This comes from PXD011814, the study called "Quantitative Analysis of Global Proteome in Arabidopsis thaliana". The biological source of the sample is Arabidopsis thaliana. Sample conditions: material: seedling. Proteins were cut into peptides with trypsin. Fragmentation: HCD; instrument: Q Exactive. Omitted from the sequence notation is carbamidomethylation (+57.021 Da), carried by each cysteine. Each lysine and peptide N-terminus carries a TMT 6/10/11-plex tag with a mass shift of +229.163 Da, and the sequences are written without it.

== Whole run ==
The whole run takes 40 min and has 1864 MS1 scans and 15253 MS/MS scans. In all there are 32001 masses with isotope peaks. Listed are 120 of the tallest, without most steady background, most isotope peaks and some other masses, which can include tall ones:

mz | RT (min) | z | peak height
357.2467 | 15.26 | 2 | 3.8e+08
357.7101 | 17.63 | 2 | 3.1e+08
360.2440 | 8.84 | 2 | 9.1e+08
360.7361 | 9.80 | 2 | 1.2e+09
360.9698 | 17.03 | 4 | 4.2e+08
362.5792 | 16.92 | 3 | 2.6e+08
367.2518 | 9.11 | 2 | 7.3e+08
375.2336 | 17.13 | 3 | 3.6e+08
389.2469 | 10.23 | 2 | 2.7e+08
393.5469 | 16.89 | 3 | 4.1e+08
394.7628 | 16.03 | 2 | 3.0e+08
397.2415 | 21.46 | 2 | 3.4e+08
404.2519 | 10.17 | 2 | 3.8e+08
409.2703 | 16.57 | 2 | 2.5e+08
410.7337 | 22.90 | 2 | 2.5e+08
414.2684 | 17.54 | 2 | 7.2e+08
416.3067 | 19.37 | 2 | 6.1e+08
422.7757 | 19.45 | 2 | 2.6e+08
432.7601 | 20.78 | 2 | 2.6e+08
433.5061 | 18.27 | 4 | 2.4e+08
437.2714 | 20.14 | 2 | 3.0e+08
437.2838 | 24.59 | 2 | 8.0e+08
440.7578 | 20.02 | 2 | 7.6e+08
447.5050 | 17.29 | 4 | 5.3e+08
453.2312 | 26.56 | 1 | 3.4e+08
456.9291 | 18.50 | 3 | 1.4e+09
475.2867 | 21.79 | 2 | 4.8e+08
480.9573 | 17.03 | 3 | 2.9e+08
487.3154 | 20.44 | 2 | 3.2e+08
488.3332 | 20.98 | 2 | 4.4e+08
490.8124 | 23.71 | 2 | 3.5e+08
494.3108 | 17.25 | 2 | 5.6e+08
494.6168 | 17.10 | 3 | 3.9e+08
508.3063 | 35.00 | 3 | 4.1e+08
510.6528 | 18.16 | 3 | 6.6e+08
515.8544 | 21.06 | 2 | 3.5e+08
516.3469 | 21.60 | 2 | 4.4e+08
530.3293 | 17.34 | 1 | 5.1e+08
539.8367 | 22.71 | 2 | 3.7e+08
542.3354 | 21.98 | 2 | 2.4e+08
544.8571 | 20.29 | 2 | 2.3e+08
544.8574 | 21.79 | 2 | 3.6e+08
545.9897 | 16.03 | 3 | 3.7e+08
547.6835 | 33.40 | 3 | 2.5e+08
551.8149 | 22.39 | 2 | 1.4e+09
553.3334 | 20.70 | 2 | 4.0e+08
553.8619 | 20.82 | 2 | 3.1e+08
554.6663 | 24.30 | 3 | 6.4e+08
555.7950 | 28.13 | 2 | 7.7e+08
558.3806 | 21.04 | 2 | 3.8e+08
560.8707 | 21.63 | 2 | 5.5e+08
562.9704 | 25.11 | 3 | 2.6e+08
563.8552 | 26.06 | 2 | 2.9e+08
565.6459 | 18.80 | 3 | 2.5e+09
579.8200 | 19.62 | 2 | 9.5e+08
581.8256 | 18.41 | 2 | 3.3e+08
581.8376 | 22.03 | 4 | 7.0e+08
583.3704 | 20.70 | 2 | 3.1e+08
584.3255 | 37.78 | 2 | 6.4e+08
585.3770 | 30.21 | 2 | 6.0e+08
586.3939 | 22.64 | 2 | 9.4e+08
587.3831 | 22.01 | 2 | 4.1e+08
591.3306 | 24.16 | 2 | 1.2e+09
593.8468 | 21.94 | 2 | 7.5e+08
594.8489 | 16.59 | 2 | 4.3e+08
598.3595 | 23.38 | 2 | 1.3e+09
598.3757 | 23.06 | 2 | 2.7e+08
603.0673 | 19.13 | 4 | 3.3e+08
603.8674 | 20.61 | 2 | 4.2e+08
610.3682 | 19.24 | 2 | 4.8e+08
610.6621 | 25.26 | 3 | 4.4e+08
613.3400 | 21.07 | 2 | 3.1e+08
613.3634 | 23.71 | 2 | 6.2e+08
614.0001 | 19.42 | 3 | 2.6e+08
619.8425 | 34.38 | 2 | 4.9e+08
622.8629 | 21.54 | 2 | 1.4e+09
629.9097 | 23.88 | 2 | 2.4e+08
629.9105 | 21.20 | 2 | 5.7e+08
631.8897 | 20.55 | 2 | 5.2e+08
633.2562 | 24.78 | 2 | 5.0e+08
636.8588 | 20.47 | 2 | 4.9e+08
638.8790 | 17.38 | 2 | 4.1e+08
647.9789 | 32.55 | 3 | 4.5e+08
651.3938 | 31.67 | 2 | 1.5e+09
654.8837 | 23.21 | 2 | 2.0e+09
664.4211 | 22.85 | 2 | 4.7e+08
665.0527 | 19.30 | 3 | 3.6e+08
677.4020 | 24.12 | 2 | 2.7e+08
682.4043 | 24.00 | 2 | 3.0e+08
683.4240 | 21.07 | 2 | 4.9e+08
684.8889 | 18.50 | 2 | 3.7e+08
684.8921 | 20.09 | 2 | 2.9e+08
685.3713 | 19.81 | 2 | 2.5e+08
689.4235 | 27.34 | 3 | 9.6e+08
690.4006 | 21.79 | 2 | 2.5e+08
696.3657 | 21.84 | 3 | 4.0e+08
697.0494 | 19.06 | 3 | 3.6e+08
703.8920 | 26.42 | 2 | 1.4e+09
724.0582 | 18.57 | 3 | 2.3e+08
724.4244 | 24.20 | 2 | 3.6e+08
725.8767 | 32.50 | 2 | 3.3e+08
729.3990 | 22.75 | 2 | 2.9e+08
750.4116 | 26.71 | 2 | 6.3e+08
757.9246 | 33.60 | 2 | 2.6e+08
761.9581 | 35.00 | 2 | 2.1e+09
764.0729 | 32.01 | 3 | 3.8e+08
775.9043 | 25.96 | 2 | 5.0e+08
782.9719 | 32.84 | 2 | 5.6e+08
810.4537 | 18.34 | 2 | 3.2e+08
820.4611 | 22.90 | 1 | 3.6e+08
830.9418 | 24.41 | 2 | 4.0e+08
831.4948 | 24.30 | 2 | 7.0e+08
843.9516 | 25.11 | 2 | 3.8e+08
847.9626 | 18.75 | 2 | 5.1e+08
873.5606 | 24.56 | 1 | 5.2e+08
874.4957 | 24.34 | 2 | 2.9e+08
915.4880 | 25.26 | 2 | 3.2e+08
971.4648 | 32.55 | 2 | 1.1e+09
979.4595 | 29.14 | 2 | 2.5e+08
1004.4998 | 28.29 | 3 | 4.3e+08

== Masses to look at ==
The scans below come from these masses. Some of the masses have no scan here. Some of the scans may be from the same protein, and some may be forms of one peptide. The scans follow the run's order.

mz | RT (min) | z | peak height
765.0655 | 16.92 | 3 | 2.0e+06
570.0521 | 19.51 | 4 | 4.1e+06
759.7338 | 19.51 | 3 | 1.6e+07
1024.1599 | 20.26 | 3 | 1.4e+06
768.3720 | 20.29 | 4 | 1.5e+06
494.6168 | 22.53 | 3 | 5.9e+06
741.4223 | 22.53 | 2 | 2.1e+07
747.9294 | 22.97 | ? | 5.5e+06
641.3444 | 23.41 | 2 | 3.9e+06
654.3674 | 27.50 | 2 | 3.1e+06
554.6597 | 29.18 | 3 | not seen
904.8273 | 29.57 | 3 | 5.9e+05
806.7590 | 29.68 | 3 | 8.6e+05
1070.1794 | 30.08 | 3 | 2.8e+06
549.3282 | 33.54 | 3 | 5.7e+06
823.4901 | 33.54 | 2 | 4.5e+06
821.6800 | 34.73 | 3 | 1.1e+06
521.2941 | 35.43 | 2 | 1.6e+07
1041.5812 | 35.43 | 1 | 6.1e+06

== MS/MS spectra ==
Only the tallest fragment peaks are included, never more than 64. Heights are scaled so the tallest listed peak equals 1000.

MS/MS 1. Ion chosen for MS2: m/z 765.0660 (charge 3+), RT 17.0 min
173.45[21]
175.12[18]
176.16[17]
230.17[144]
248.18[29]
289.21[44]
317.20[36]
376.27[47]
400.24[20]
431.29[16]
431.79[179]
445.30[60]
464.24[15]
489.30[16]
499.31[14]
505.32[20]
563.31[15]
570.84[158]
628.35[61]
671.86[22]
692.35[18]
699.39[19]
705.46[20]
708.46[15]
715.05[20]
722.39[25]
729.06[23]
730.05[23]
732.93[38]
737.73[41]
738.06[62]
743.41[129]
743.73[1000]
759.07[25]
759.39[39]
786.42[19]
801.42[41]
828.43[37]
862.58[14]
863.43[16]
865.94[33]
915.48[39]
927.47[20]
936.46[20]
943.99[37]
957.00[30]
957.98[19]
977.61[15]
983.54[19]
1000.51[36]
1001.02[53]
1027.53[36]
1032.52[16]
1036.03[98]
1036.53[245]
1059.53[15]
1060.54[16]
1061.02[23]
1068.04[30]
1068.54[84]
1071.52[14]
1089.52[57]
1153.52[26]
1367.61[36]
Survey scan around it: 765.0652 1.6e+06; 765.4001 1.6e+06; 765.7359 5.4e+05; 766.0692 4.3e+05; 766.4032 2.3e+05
Best match: SM[Oxidation]VEASTSDYDKEK
ID confidence: 0.99
From: Chaperonin CPN60-like 1, mitochondrial (At2g33210, Q8L7B5)
Annotation: [(230.17, "tag ion"), (289.21, "a1"), (317.20, "b1"), (376.27, "y1"), (400.24, "b2-CH4SO"), (431.79, "y3 2+"), (464.24, "b2"), (489.30, "y4 2+"), (499.31, "b3-CH4SO"), (505.32, "y2"), (563.31, "b3"), (570.84, "y5 2+"), (628.35, "y6 2+"), (671.86, "y7 2+"), (692.35, "b4"), (722.39, "y8 2+"), (743.73, "prec-CH4SO 3+"), (759.07, "prec-H2O 3+"), (759.39, "prec-NH3 3+"), (786.42, "b6-CH4SO"), (801.42, "y10 2+"), (862.58, "y3"), (865.94, "y11 2+"), (915.48, "y12 2+"), (977.61, "y4"), (1089.52, "b9-CH4SO"), (1153.52, "b9"), (1367.61, "b11-CH4SO")]

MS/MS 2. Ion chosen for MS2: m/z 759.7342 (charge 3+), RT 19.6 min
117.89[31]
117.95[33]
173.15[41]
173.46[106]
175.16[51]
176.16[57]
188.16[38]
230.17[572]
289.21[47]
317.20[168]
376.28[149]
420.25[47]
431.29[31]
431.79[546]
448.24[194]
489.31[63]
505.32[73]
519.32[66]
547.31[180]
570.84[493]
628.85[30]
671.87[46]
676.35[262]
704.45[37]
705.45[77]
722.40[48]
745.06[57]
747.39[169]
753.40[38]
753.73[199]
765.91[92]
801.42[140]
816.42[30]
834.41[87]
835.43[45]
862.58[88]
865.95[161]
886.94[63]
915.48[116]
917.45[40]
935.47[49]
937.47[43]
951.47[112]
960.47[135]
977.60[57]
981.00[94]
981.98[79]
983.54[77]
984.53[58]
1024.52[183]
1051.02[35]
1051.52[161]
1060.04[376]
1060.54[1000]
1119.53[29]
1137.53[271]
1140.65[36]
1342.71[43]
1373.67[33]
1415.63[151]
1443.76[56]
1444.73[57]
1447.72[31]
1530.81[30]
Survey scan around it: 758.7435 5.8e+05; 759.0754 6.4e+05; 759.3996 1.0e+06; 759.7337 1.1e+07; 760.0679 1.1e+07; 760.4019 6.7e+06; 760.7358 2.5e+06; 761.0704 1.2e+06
Relative to scan 1, this peptide measures about 16.00 Da lighter. Shared peaks include scan 1's y4, y4 2+, y5 2+, y7 2+, y8 2+, y10 2+, y11 2+ and y12 2+. Shifted by that mass: that scan's b2 to 448.24, b3 to 547.31, b4 to 676.35, b9 to 1137.53.
Best match: SMVEASTSDYDKEK
ID confidence: 0.99
From: Chaperonin CPN60-like 1, mitochondrial (At2g33210, Q8L7B5)
Annotation: [(230.17, "tag ion"), (289.21, "a1"), (317.20, "b1"), (376.28, "y1"), (420.25, "a2"), (431.79, "y3 2+"), (448.24, "b2"), (489.31, "y4 2+"), (505.32, "y2"), (519.32, "a3"), (547.31, "b3"), (570.84, "y5 2+"), (671.87, "y7 2+"), (676.35, "b4"), (722.40, "y8 2+"), (747.39, "b5"), (753.73, "prec-H2O 3+"), (765.91, "y9 2+"), (801.42, "y10 2+"), (816.42, "b6-H2O"), (834.41, "b6"), (862.58, "y3"), (865.95, "y11 2+"), (886.94, "b12 2+"), (915.48, "y12 2+"), (917.45, "b7-H2O"), (935.47, "b7"), (951.47, "b13 2+"), (977.60, "y4"), (981.00, "y13 2+"), (1119.53, "b9-H2O"), (1137.53, "b9"), (1140.65, "y5"), (1342.71, "y7"), (1415.63, "b11"), (1443.76, "y8"), (1530.81, "y9")]

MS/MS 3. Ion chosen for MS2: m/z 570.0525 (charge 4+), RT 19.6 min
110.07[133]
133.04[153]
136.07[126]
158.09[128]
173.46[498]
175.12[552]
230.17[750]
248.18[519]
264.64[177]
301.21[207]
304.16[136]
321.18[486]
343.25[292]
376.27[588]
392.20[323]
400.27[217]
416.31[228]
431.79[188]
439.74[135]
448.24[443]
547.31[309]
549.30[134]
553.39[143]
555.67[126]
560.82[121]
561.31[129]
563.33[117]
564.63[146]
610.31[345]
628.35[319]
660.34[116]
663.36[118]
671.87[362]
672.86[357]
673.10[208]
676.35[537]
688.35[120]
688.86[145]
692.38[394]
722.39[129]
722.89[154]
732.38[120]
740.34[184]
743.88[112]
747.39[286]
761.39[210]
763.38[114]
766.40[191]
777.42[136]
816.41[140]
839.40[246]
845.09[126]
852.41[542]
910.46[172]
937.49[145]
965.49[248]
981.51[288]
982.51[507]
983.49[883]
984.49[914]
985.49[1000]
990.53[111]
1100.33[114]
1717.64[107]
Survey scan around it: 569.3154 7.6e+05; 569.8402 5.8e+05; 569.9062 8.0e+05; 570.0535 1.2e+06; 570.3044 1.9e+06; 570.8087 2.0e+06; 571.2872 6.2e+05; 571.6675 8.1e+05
The same neutral mass as scan 2, in a different charge state and at about the same time. Recurring here: scan 2's b2, b3, b4, b5, y1, y3 2+, y7 2+ and y8 2+.
Best match: SMVEASTSDYDKEK
ID confidence: 0.99
From: Chaperonin CPN60-like 1, mitochondrial (At2g33210, Q8L7B5)
Annotation: [(136.07, "Imm-Y"), (230.17, "tag ion"), (376.27, "y1"), (431.79, "y3 2+"), (448.24, "b2"), (547.31, "b3"), (628.35, "y6 2+"), (663.36, "y7-NH3 2+"), (671.87, "y7 2+"), (676.35, "b4"), (722.39, "y8 2+"), (747.39, "b5"), (816.41, "b6-H2O")]
Probable second peptide in the scan: AVYECLR/2 at m/z 570.31, with y1 175.12, b2 400.27, b3 563.33, b4 692.38, y5 740.34, b5 852.41, b6 965.49

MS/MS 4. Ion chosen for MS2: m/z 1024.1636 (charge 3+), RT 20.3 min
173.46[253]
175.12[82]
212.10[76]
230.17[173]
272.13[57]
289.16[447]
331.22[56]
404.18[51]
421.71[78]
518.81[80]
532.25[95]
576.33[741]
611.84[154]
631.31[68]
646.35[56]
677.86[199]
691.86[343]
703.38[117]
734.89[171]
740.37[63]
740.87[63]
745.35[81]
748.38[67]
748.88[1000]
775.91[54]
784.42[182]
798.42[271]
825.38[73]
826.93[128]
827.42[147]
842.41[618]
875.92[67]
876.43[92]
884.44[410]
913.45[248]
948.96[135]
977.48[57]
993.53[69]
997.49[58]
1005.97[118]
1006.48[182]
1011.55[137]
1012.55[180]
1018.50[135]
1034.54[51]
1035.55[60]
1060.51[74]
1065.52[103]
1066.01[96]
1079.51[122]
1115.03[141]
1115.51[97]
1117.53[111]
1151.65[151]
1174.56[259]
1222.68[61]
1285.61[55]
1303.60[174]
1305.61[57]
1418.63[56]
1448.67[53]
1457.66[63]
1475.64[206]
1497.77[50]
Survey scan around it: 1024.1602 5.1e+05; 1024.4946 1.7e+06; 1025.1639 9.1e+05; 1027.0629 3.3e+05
Best match: TKYGQDACNVGDEGGFAPNVQDNR
ID confidence: 0.99
From: Enolase 1, chloroplastic (ENO1, Q9C9C4)
Annotation: [(175.12, "y1"), (212.10, "internal-PN"), (230.17, "tag ion"), (272.13, "y2-NH3"), (289.16, "y2"), (331.22, "b1"), (404.18, "y3"), (421.71, "y7 2+"), (518.81, "b5 2+"), (532.25, "y4"), (576.33, "b6 2+"), (611.84, "b7 2+"), (631.31, "y5"), (691.86, "b8 2+"), (740.37, "b9-NH3 2+"), (740.87, "b9-NH3 2+ 13C"), (745.35, "y6"), (748.88, "b9 2+"), (798.42, "b10 2+"), (825.38, "y7-NH3"), (826.93, "b11 2+"), (842.41, "y7"), (875.92, "b12-NH3 2+"), (876.43, "b12-NH3 2+ 13C"), (884.44, "b12 2+"), (913.45, "y8"), (948.96, "b13 2+"), (977.48, "b14 2+"), (1005.97, "b15 2+"), (1006.48, "b15 2+ 13C"), (1018.50, "prec-NH3 3+"), (1060.51, "y9"), (1079.51, "b16 2+"), (1115.03, "b17 2+"), (1117.53, "y10"), (1151.65, "b6"), (1174.56, "y11"), (1222.68, "b7"), (1285.61, "y12-H2O"), (1303.60, "y12"), (1418.63, "y13"), (1448.67, "b23 2+"), (1457.66, "y14-H2O"), (1475.64, "y14")]

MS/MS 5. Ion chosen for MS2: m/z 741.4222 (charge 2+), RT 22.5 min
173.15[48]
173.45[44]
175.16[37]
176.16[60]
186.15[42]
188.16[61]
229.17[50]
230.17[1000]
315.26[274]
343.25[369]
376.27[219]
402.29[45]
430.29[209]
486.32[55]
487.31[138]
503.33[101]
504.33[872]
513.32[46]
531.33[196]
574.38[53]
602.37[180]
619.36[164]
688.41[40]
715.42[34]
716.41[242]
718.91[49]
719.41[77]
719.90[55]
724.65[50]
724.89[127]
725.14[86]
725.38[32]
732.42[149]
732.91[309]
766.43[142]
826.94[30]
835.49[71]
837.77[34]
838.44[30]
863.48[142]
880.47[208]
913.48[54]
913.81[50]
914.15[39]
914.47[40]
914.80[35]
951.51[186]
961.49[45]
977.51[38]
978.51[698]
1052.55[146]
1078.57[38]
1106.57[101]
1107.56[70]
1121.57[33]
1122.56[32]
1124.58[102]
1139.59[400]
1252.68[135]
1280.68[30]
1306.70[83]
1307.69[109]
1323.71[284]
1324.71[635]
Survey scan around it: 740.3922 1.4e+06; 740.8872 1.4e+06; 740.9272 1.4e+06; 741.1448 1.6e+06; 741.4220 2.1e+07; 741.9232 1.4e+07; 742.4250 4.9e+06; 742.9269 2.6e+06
Best match: LSTANFDQK
ID confidence: 0.99
From: Chaperonin CPN60-like 1, mitochondrial (At2g33210, Q8L7B5)
Annotation: [(230.17, "tag ion"), (315.26, "a1"), (343.25, "b1"), (376.27, "y1"), (402.29, "a2"), (430.29, "b2"), (486.32, "y2-H2O"), (487.31, "y2-NH3"), (503.33, "a3"), (504.33, "y2"), (513.32, "b3-H2O"), (531.33, "b3"), (574.38, "a4"), (602.37, "b4"), (619.36, "y3"), (716.41, "b5"), (732.42, "prec-H2O 2+"), (732.91, "prec-NH3 2+"), (766.43, "y4"), (835.49, "a6"), (863.48, "b6"), (880.47, "y5"), (951.51, "y6"), (961.49, "b7-NH3"), (978.51, "b7"), (1052.55, "y7"), (1078.57, "a8"), (1106.57, "b8"), (1121.57, "y8-H2O"), (1122.56, "y8-NH3"), (1139.59, "y8")]

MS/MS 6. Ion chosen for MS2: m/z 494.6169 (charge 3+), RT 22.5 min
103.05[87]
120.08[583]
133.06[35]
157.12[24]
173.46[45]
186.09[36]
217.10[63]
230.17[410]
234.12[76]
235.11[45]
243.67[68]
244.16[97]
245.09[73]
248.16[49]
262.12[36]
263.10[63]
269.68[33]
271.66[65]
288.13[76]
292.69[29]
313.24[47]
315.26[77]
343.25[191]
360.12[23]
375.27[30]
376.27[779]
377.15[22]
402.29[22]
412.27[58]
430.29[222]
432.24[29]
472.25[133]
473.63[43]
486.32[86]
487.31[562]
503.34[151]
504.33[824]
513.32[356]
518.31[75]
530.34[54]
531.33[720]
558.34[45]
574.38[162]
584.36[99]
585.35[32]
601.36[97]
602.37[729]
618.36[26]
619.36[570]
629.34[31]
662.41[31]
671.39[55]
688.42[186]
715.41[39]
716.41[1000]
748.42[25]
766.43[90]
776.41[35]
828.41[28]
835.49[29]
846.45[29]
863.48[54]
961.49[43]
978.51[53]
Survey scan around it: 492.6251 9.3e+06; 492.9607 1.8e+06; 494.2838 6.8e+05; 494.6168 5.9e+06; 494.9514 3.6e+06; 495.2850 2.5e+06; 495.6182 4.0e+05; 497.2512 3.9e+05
Same neutral mass as scan 5, in a different charge state and at about the same time. Recurring here: scan 5's b4, b5, b6, b7, y1, y2, y3 and y4.
Best match: LSTANFDQK
ID confidence: 0.99
From: Chaperonin CPN60-like 1, mitochondrial (At2g33210, Q8L7B5)
Annotation: [(120.08, "Imm-F"), (186.09, "internal-AN"), (230.17, "tag ion"), (234.12, "internal-NF-CO"), (235.11, "internal-FD-CO"), (244.16, "y2-NH3 2+"), (262.12, "internal-NF"), (263.10, "internal-FD"), (315.26, "a1"), (343.25, "b1"), (376.27, "y1"), (377.15, "internal-NFD"), (402.29, "a2"), (412.27, "b2-H2O"), (430.29, "b2"), (486.32, "y2-H2O"), (487.31, "y2-NH3"), (503.34, "a3"), (504.33, "y2"), (513.32, "b3-H2O"), (531.33, "b3"), (574.38, "a4"), (584.36, "b4-H2O"), (601.36, "y3-H2O"), (602.37, "b4"), (619.36, "y3"), (688.42, "a5"), (716.41, "b5"), (748.42, "y4-H2O"), (766.43, "y4"), (835.49, "a6"), (863.48, "b6"), (961.49, "b7-NH3"), (978.51, "b7")]

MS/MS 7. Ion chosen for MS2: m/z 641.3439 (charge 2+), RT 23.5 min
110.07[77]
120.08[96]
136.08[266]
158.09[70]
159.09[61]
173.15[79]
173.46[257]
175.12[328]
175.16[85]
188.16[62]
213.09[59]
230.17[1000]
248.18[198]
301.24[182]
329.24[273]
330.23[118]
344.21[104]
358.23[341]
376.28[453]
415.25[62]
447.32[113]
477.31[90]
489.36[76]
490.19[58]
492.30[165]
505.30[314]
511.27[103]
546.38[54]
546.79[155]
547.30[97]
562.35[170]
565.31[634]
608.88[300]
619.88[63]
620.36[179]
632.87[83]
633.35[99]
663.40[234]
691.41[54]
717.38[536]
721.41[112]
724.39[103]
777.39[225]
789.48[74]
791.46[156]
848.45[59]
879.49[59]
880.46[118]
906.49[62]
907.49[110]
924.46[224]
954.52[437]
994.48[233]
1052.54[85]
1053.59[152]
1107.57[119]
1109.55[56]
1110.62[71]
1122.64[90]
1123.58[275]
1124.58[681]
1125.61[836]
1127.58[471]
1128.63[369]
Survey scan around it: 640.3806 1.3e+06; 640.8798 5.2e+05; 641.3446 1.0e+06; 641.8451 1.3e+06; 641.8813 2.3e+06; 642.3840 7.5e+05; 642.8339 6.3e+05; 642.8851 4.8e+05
Best match: QFPDYNIR
ID confidence: 0.99
From: hypothetical protein (At5g61220, A0A384KR66)
Annotation: [(120.08, "Imm-F"), (136.08, "Imm-Y"), (158.09, "y1-NH3"), (175.12, "y1"), (230.17, "tag ion"), (330.23, "a1"), (358.23, "b1"), (490.19, "internal-PDYN"), (505.30, "b2"), (547.30, "y4-H2O"), (565.31, "y4"), (717.38, "b4"), (777.39, "y6"), (924.46, "y7"), (994.48, "b6"), (1107.57, "b7")]

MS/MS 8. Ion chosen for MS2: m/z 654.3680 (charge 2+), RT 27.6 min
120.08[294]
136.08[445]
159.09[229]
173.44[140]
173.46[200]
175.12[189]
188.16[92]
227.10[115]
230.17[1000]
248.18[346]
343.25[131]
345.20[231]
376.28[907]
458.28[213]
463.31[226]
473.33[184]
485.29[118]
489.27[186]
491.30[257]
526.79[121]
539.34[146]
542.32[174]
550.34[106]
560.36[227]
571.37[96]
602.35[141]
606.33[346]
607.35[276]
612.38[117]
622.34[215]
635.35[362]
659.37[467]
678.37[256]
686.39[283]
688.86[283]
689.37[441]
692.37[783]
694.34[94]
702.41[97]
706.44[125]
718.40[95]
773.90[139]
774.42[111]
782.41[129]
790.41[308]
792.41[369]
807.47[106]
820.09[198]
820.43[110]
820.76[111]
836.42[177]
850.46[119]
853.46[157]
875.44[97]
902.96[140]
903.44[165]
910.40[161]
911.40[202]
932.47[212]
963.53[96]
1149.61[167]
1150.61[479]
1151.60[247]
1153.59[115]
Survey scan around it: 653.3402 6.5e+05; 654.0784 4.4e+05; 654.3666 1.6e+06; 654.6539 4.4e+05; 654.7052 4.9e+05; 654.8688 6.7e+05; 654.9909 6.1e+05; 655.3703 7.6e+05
Best match: DLLDMDK
ID confidence: 0.80
From: Pentatricopeptide repeat-containing protein MRL1, chloroplastic (MRL1, Q0WLC6), if the peptide is right
Annotation: [(230.17, "tag ion"), (345.20, "b1"), (376.28, "y1"), (458.28, "b2"), (491.30, "y2"), (571.37, "b3"), (622.34, "y3"), (686.39, "b4"), (850.46, "y5"), (932.47, "b6"), (963.53, "y6")]

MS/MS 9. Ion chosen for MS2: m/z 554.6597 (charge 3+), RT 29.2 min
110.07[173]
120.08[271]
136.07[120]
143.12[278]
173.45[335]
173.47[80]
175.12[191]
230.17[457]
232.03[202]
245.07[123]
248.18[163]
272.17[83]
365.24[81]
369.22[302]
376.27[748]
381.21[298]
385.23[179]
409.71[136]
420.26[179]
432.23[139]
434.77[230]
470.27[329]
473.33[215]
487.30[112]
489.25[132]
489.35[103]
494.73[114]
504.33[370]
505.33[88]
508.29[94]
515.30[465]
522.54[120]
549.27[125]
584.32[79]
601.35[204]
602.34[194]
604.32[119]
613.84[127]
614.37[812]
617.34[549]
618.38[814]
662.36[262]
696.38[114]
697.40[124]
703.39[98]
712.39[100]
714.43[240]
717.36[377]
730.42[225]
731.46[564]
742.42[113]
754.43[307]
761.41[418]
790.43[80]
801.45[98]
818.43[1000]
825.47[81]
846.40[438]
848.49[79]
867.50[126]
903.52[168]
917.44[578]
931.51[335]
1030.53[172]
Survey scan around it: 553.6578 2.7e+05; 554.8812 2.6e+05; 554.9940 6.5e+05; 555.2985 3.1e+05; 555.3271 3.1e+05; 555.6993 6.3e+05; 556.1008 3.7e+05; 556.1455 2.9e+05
Best match: LGDVM[Oxidation]GILNQK
ID confidence: 0.99
From: Large ribosomal subunit protein bL19cz (At4g17560, Q8W463)
Annotation: [(230.17, "tag ion"), (376.27, "y1"), (487.30, "a3"), (504.33, "y2"), (515.30, "b3"), (601.35, "y3-NH3"), (614.37, "b4"), (618.38, "y3"), (697.40, "b5-CH4SO"), (714.43, "y4-NH3"), (731.46, "y4"), (754.43, "b6-CH4SO"), (761.41, "b5"), (790.43, "a6"), (818.43, "b6"), (903.52, "a7"), (931.51, "b7")]

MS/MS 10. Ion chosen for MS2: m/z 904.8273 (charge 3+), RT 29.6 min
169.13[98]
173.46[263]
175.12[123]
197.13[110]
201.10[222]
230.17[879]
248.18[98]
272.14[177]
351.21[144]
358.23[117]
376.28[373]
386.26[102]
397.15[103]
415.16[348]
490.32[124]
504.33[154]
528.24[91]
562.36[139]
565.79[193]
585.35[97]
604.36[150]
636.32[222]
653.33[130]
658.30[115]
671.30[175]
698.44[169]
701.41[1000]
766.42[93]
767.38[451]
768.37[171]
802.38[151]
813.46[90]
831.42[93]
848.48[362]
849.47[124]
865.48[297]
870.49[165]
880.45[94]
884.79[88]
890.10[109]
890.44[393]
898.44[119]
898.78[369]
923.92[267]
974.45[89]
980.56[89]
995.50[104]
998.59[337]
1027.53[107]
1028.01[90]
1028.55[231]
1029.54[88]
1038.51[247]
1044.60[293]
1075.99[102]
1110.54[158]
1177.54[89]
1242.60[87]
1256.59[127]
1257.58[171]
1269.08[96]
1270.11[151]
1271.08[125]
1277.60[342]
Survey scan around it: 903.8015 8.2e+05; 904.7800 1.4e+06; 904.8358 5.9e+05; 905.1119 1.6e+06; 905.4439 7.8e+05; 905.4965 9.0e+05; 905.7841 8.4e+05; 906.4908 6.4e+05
Best match: no confident match

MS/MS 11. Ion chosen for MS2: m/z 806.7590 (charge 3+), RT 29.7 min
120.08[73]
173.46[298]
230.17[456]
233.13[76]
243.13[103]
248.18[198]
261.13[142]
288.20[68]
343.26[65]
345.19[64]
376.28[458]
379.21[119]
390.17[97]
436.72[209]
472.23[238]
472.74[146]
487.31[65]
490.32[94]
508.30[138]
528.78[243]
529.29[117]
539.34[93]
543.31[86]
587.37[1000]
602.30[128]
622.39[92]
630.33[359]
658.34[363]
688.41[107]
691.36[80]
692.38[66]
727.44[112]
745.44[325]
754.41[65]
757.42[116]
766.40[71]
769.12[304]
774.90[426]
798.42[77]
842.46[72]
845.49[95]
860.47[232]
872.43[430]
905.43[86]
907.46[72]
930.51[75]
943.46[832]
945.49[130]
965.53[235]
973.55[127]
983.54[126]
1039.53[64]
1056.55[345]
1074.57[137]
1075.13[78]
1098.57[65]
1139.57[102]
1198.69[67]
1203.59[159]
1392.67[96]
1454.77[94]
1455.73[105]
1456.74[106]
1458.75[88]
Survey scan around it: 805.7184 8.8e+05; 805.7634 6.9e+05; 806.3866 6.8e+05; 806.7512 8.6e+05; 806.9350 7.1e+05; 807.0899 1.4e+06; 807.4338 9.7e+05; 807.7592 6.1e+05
Best match: NQADVDALM[Oxidation]LELDGTPNK
ID confidence: 0.99
From: Enolase 1, chloroplastic (ENO1, Q9C9C4)
Annotation: [(230.17, "tag ion"), (243.13, "internal-LE"), (261.13, "internal-LM[Oxidation]"), (376.28, "y1"), (390.17, "internal-M[Oxidation]LE"), (490.32, "y2"), (543.31, "b3"), (587.37, "y3"), (658.34, "b4"), (688.41, "y4"), (727.44, "y5-H2O"), (745.44, "y5"), (842.46, "y6-H2O"), (860.47, "y6"), (872.43, "b6"), (943.46, "b7"), (973.55, "y7"), (1039.53, "b8-NH3"), (1056.55, "b8"), (1203.59, "b9")]

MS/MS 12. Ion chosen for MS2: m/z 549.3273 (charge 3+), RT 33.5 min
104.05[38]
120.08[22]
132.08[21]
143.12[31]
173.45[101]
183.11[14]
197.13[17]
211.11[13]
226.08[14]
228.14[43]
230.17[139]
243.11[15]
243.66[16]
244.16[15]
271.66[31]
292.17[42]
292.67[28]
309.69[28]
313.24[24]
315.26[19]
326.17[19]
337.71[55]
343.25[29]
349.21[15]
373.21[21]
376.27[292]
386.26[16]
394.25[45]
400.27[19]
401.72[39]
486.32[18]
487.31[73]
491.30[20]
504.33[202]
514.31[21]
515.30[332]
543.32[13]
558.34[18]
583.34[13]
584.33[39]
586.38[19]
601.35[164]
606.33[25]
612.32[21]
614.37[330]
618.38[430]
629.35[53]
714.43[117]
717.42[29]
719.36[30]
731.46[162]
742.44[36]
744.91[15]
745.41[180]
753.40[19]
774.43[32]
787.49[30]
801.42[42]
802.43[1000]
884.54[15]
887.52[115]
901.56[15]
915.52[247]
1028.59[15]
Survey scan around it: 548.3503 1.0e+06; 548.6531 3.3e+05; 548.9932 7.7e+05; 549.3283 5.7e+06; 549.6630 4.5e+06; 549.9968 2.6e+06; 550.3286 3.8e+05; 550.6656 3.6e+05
Against scan 9, the neutral mass is about 16.00 Da lighter. Recurring here: that scan's b3, b4, y1, y2, y3 and y4. Shifted by that mass: scan 9's b5 to 745.41, b6 to 802.43, b7 to 915.52.
Best match: LGDVMGILNQK
ID confidence: 0.99
From: Large ribosomal subunit protein bL19cz (At4g17560, Q8W463)
Annotation: [(104.05, "Imm-M"), (228.14, "internal-LN"), (230.17, "tag ion"), (243.11, "internal-NQ"), (244.16, "y2-NH3 2+"), (309.69, "y3 2+"), (315.26, "a1"), (343.25, "b1"), (376.27, "y1"), (400.27, "b2"), (486.32, "y2-H2O"), (487.31, "a3"), (504.33, "y2"), (515.30, "b3"), (543.32, "prec-H2O 3+"), (586.38, "a4"), (601.35, "y3-NH3"), (614.37, "b4"), (618.38, "y3"), (714.43, "y4-NH3"), (717.42, "a5"), (731.46, "y4"), (745.41, "b5"), (774.43, "a6"), (802.43, "b6"), (884.54, "y6-NH3"), (887.52, "a7"), (901.56, "y6"), (915.52, "b7"), (1028.59, "b8")]

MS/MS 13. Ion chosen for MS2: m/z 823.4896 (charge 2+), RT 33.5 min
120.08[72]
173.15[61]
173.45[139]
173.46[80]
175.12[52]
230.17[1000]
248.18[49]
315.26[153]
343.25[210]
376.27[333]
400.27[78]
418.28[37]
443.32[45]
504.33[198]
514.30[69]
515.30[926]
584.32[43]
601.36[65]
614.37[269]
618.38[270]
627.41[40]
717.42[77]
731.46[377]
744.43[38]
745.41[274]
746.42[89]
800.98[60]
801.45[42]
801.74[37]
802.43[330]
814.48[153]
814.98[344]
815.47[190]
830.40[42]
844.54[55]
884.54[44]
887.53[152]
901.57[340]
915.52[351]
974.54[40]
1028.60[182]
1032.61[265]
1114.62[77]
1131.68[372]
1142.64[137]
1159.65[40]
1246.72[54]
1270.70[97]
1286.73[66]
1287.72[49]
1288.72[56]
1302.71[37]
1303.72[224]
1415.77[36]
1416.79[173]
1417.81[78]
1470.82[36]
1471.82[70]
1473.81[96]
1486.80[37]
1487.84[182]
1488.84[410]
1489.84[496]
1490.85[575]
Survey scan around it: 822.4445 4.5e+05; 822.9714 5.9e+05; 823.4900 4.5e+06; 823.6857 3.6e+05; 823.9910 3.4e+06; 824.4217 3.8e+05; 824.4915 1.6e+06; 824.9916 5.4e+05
The same neutral mass as scan 12, in a different charge state and at about the same time. Recurring here: that scan's b6, b7, b8, y1, y2, y3, y4 and y6.
Best match: LGDVMGILNQK
ID confidence: 0.99
From: Large ribosomal subunit protein bL19cz (At4g17560, Q8W463)
Annotation: [(230.17, "tag ion"), (315.26, "a1"), (343.25, "b1"), (376.27, "y1"), (400.27, "b2"), (504.33, "y2"), (515.30, "b3"), (601.36, "y3-NH3"), (614.37, "b4"), (618.38, "y3"), (717.42, "a5"), (731.46, "y4"), (745.41, "b5"), (802.43, "b6"), (814.48, "prec-H2O 2+"), (814.98, "prec-NH3 2+"), (844.54, "y5"), (884.54, "y6-NH3"), (887.53, "a7"), (901.57, "y6"), (915.52, "b7"), (1028.60, "b8"), (1032.61, "y7"), (1131.68, "y8"), (1142.64, "b9"), (1270.70, "b10"), (1303.72, "y10")]

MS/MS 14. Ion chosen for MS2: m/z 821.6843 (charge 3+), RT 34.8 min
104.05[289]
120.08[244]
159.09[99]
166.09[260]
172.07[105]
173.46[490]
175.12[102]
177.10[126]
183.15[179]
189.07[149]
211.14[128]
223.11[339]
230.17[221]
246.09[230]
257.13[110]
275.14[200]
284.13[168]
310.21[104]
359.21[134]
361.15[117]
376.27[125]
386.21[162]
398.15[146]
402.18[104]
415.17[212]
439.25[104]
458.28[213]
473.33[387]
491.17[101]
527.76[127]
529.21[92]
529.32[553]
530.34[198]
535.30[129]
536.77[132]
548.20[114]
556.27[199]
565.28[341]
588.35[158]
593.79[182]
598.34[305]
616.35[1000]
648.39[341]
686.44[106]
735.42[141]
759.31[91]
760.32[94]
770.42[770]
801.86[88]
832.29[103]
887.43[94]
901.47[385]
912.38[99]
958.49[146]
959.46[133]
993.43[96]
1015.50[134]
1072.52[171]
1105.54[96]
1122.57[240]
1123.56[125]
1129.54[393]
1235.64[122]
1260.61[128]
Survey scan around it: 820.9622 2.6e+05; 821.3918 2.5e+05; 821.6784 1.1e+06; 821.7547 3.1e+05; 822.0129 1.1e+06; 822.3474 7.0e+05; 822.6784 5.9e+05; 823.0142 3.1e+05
Best match: EVASPGMGGGGMGGMGGMGGMGGMGF
ID confidence: 0.90
From: Chaperonin CPN60-like 1, mitochondrial (At2g33210, Q8L7B5)
Annotation: [(104.05, "Imm-M"), (120.08, "Imm-F"), (166.09, "y1"), (172.07, "internal-GGG"), (189.07, "internal-GM"), (223.11, "y2"), (230.17, "tag ion"), (246.09, "internal-GMG"), (359.21, "b1"), (458.28, "b2"), (529.32, "b3"), (588.35, "a4"), (598.34, "b4-H2O"), (616.35, "b4"), (770.42, "b6"), (901.47, "b7"), (958.49, "b8"), (1015.50, "b9"), (1072.52, "b10"), (1129.54, "b11")]

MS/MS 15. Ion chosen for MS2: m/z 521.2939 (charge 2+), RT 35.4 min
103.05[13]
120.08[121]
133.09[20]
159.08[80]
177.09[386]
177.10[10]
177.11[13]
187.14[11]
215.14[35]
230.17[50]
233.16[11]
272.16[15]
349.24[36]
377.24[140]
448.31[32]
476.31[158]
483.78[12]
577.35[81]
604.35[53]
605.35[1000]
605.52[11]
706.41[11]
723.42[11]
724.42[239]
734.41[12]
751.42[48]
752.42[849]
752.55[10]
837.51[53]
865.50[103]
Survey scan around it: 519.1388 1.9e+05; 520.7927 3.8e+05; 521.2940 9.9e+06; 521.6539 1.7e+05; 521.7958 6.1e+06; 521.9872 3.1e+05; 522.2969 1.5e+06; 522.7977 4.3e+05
Best match: FVEFITG
ID confidence: 0.95
From: Probable carboxylesterase 4, mitochondrial (CXE4, Q9FX93)
Annotation: [(120.08, "Imm-F"), (159.08, "y2-H2O"), (177.09, "y2"), (187.14, "internal-IT-CO"), (215.14, "internal-IT"), (230.17, "tag ion"), (272.16, "y3-H2O"), (349.24, "a1"), (377.24, "b1"), (448.31, "a2"), (476.31, "b2"), (577.35, "a3"), (605.35, "b3"), (724.42, "a4"), (734.41, "b4-H2O"), (752.42, "b4"), (837.51, "a5"), (865.50, "b5")]

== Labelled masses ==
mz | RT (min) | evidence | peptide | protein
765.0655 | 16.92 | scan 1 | SM[Oxidation]VEASTSDYDKEK | At2g33210
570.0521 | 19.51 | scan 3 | SMVEASTSDYDKEK | At2g33210
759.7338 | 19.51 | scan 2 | SMVEASTSDYDKEK | At2g33210
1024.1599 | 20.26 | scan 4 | TKYGQDACNVGDEGGFAPNVQDNR | ENO1
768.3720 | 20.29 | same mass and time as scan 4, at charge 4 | TKYGQDACNVGDEGGFAPNVQDNR | ENO1
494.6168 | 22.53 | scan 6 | LSTANFDQK | At2g33210
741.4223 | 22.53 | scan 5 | LSTANFDQK | At2g33210
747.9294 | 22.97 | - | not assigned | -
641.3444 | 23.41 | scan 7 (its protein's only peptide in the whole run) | QFPDYNIR | hypothetical protein (A0A384KR66) (rests on one peptide)
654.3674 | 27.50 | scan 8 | DLLDMDK (uncertain) | MRL1, if the peptide is right
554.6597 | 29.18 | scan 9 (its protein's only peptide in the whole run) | LGDVM[Oxidation]GILNQK | At4g17560 (rests on one peptide)
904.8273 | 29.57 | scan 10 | not assigned | -
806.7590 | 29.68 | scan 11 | NQADVDALM[Oxidation]LELDGTPNK | ENO1
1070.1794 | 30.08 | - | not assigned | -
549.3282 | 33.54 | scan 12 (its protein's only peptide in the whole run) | LGDVMGILNQK | At4g17560 (rests on one peptide)
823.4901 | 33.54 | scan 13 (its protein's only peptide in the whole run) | LGDVMGILNQK | At4g17560 (rests on one peptide)
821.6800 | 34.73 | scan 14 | EVASPGMGGGGMGGMGGMGGMGGMGF | At2g33210
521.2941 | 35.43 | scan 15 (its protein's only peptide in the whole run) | FVEFITG | CXE4 (rests on one peptide)
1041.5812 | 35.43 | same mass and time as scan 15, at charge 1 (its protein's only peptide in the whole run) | FVEFITG | CXE4 (rests on one peptide)

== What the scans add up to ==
- Scans 1, 2, 3, 5, 6 and 14: 3 peptides of Chaperonin CPN60-like 1, mitochondrial (At2g33210, Q8L7B5). These scans cover residues 382-395, 460-468 and 560-585 of its 585 residues.
- Scans 4 and 11: 2 peptides of Enolase 1, chloroplastic (ENO1, Q9C9C4). These scans cover residues 131-148 and 243-266 of its 477 residues.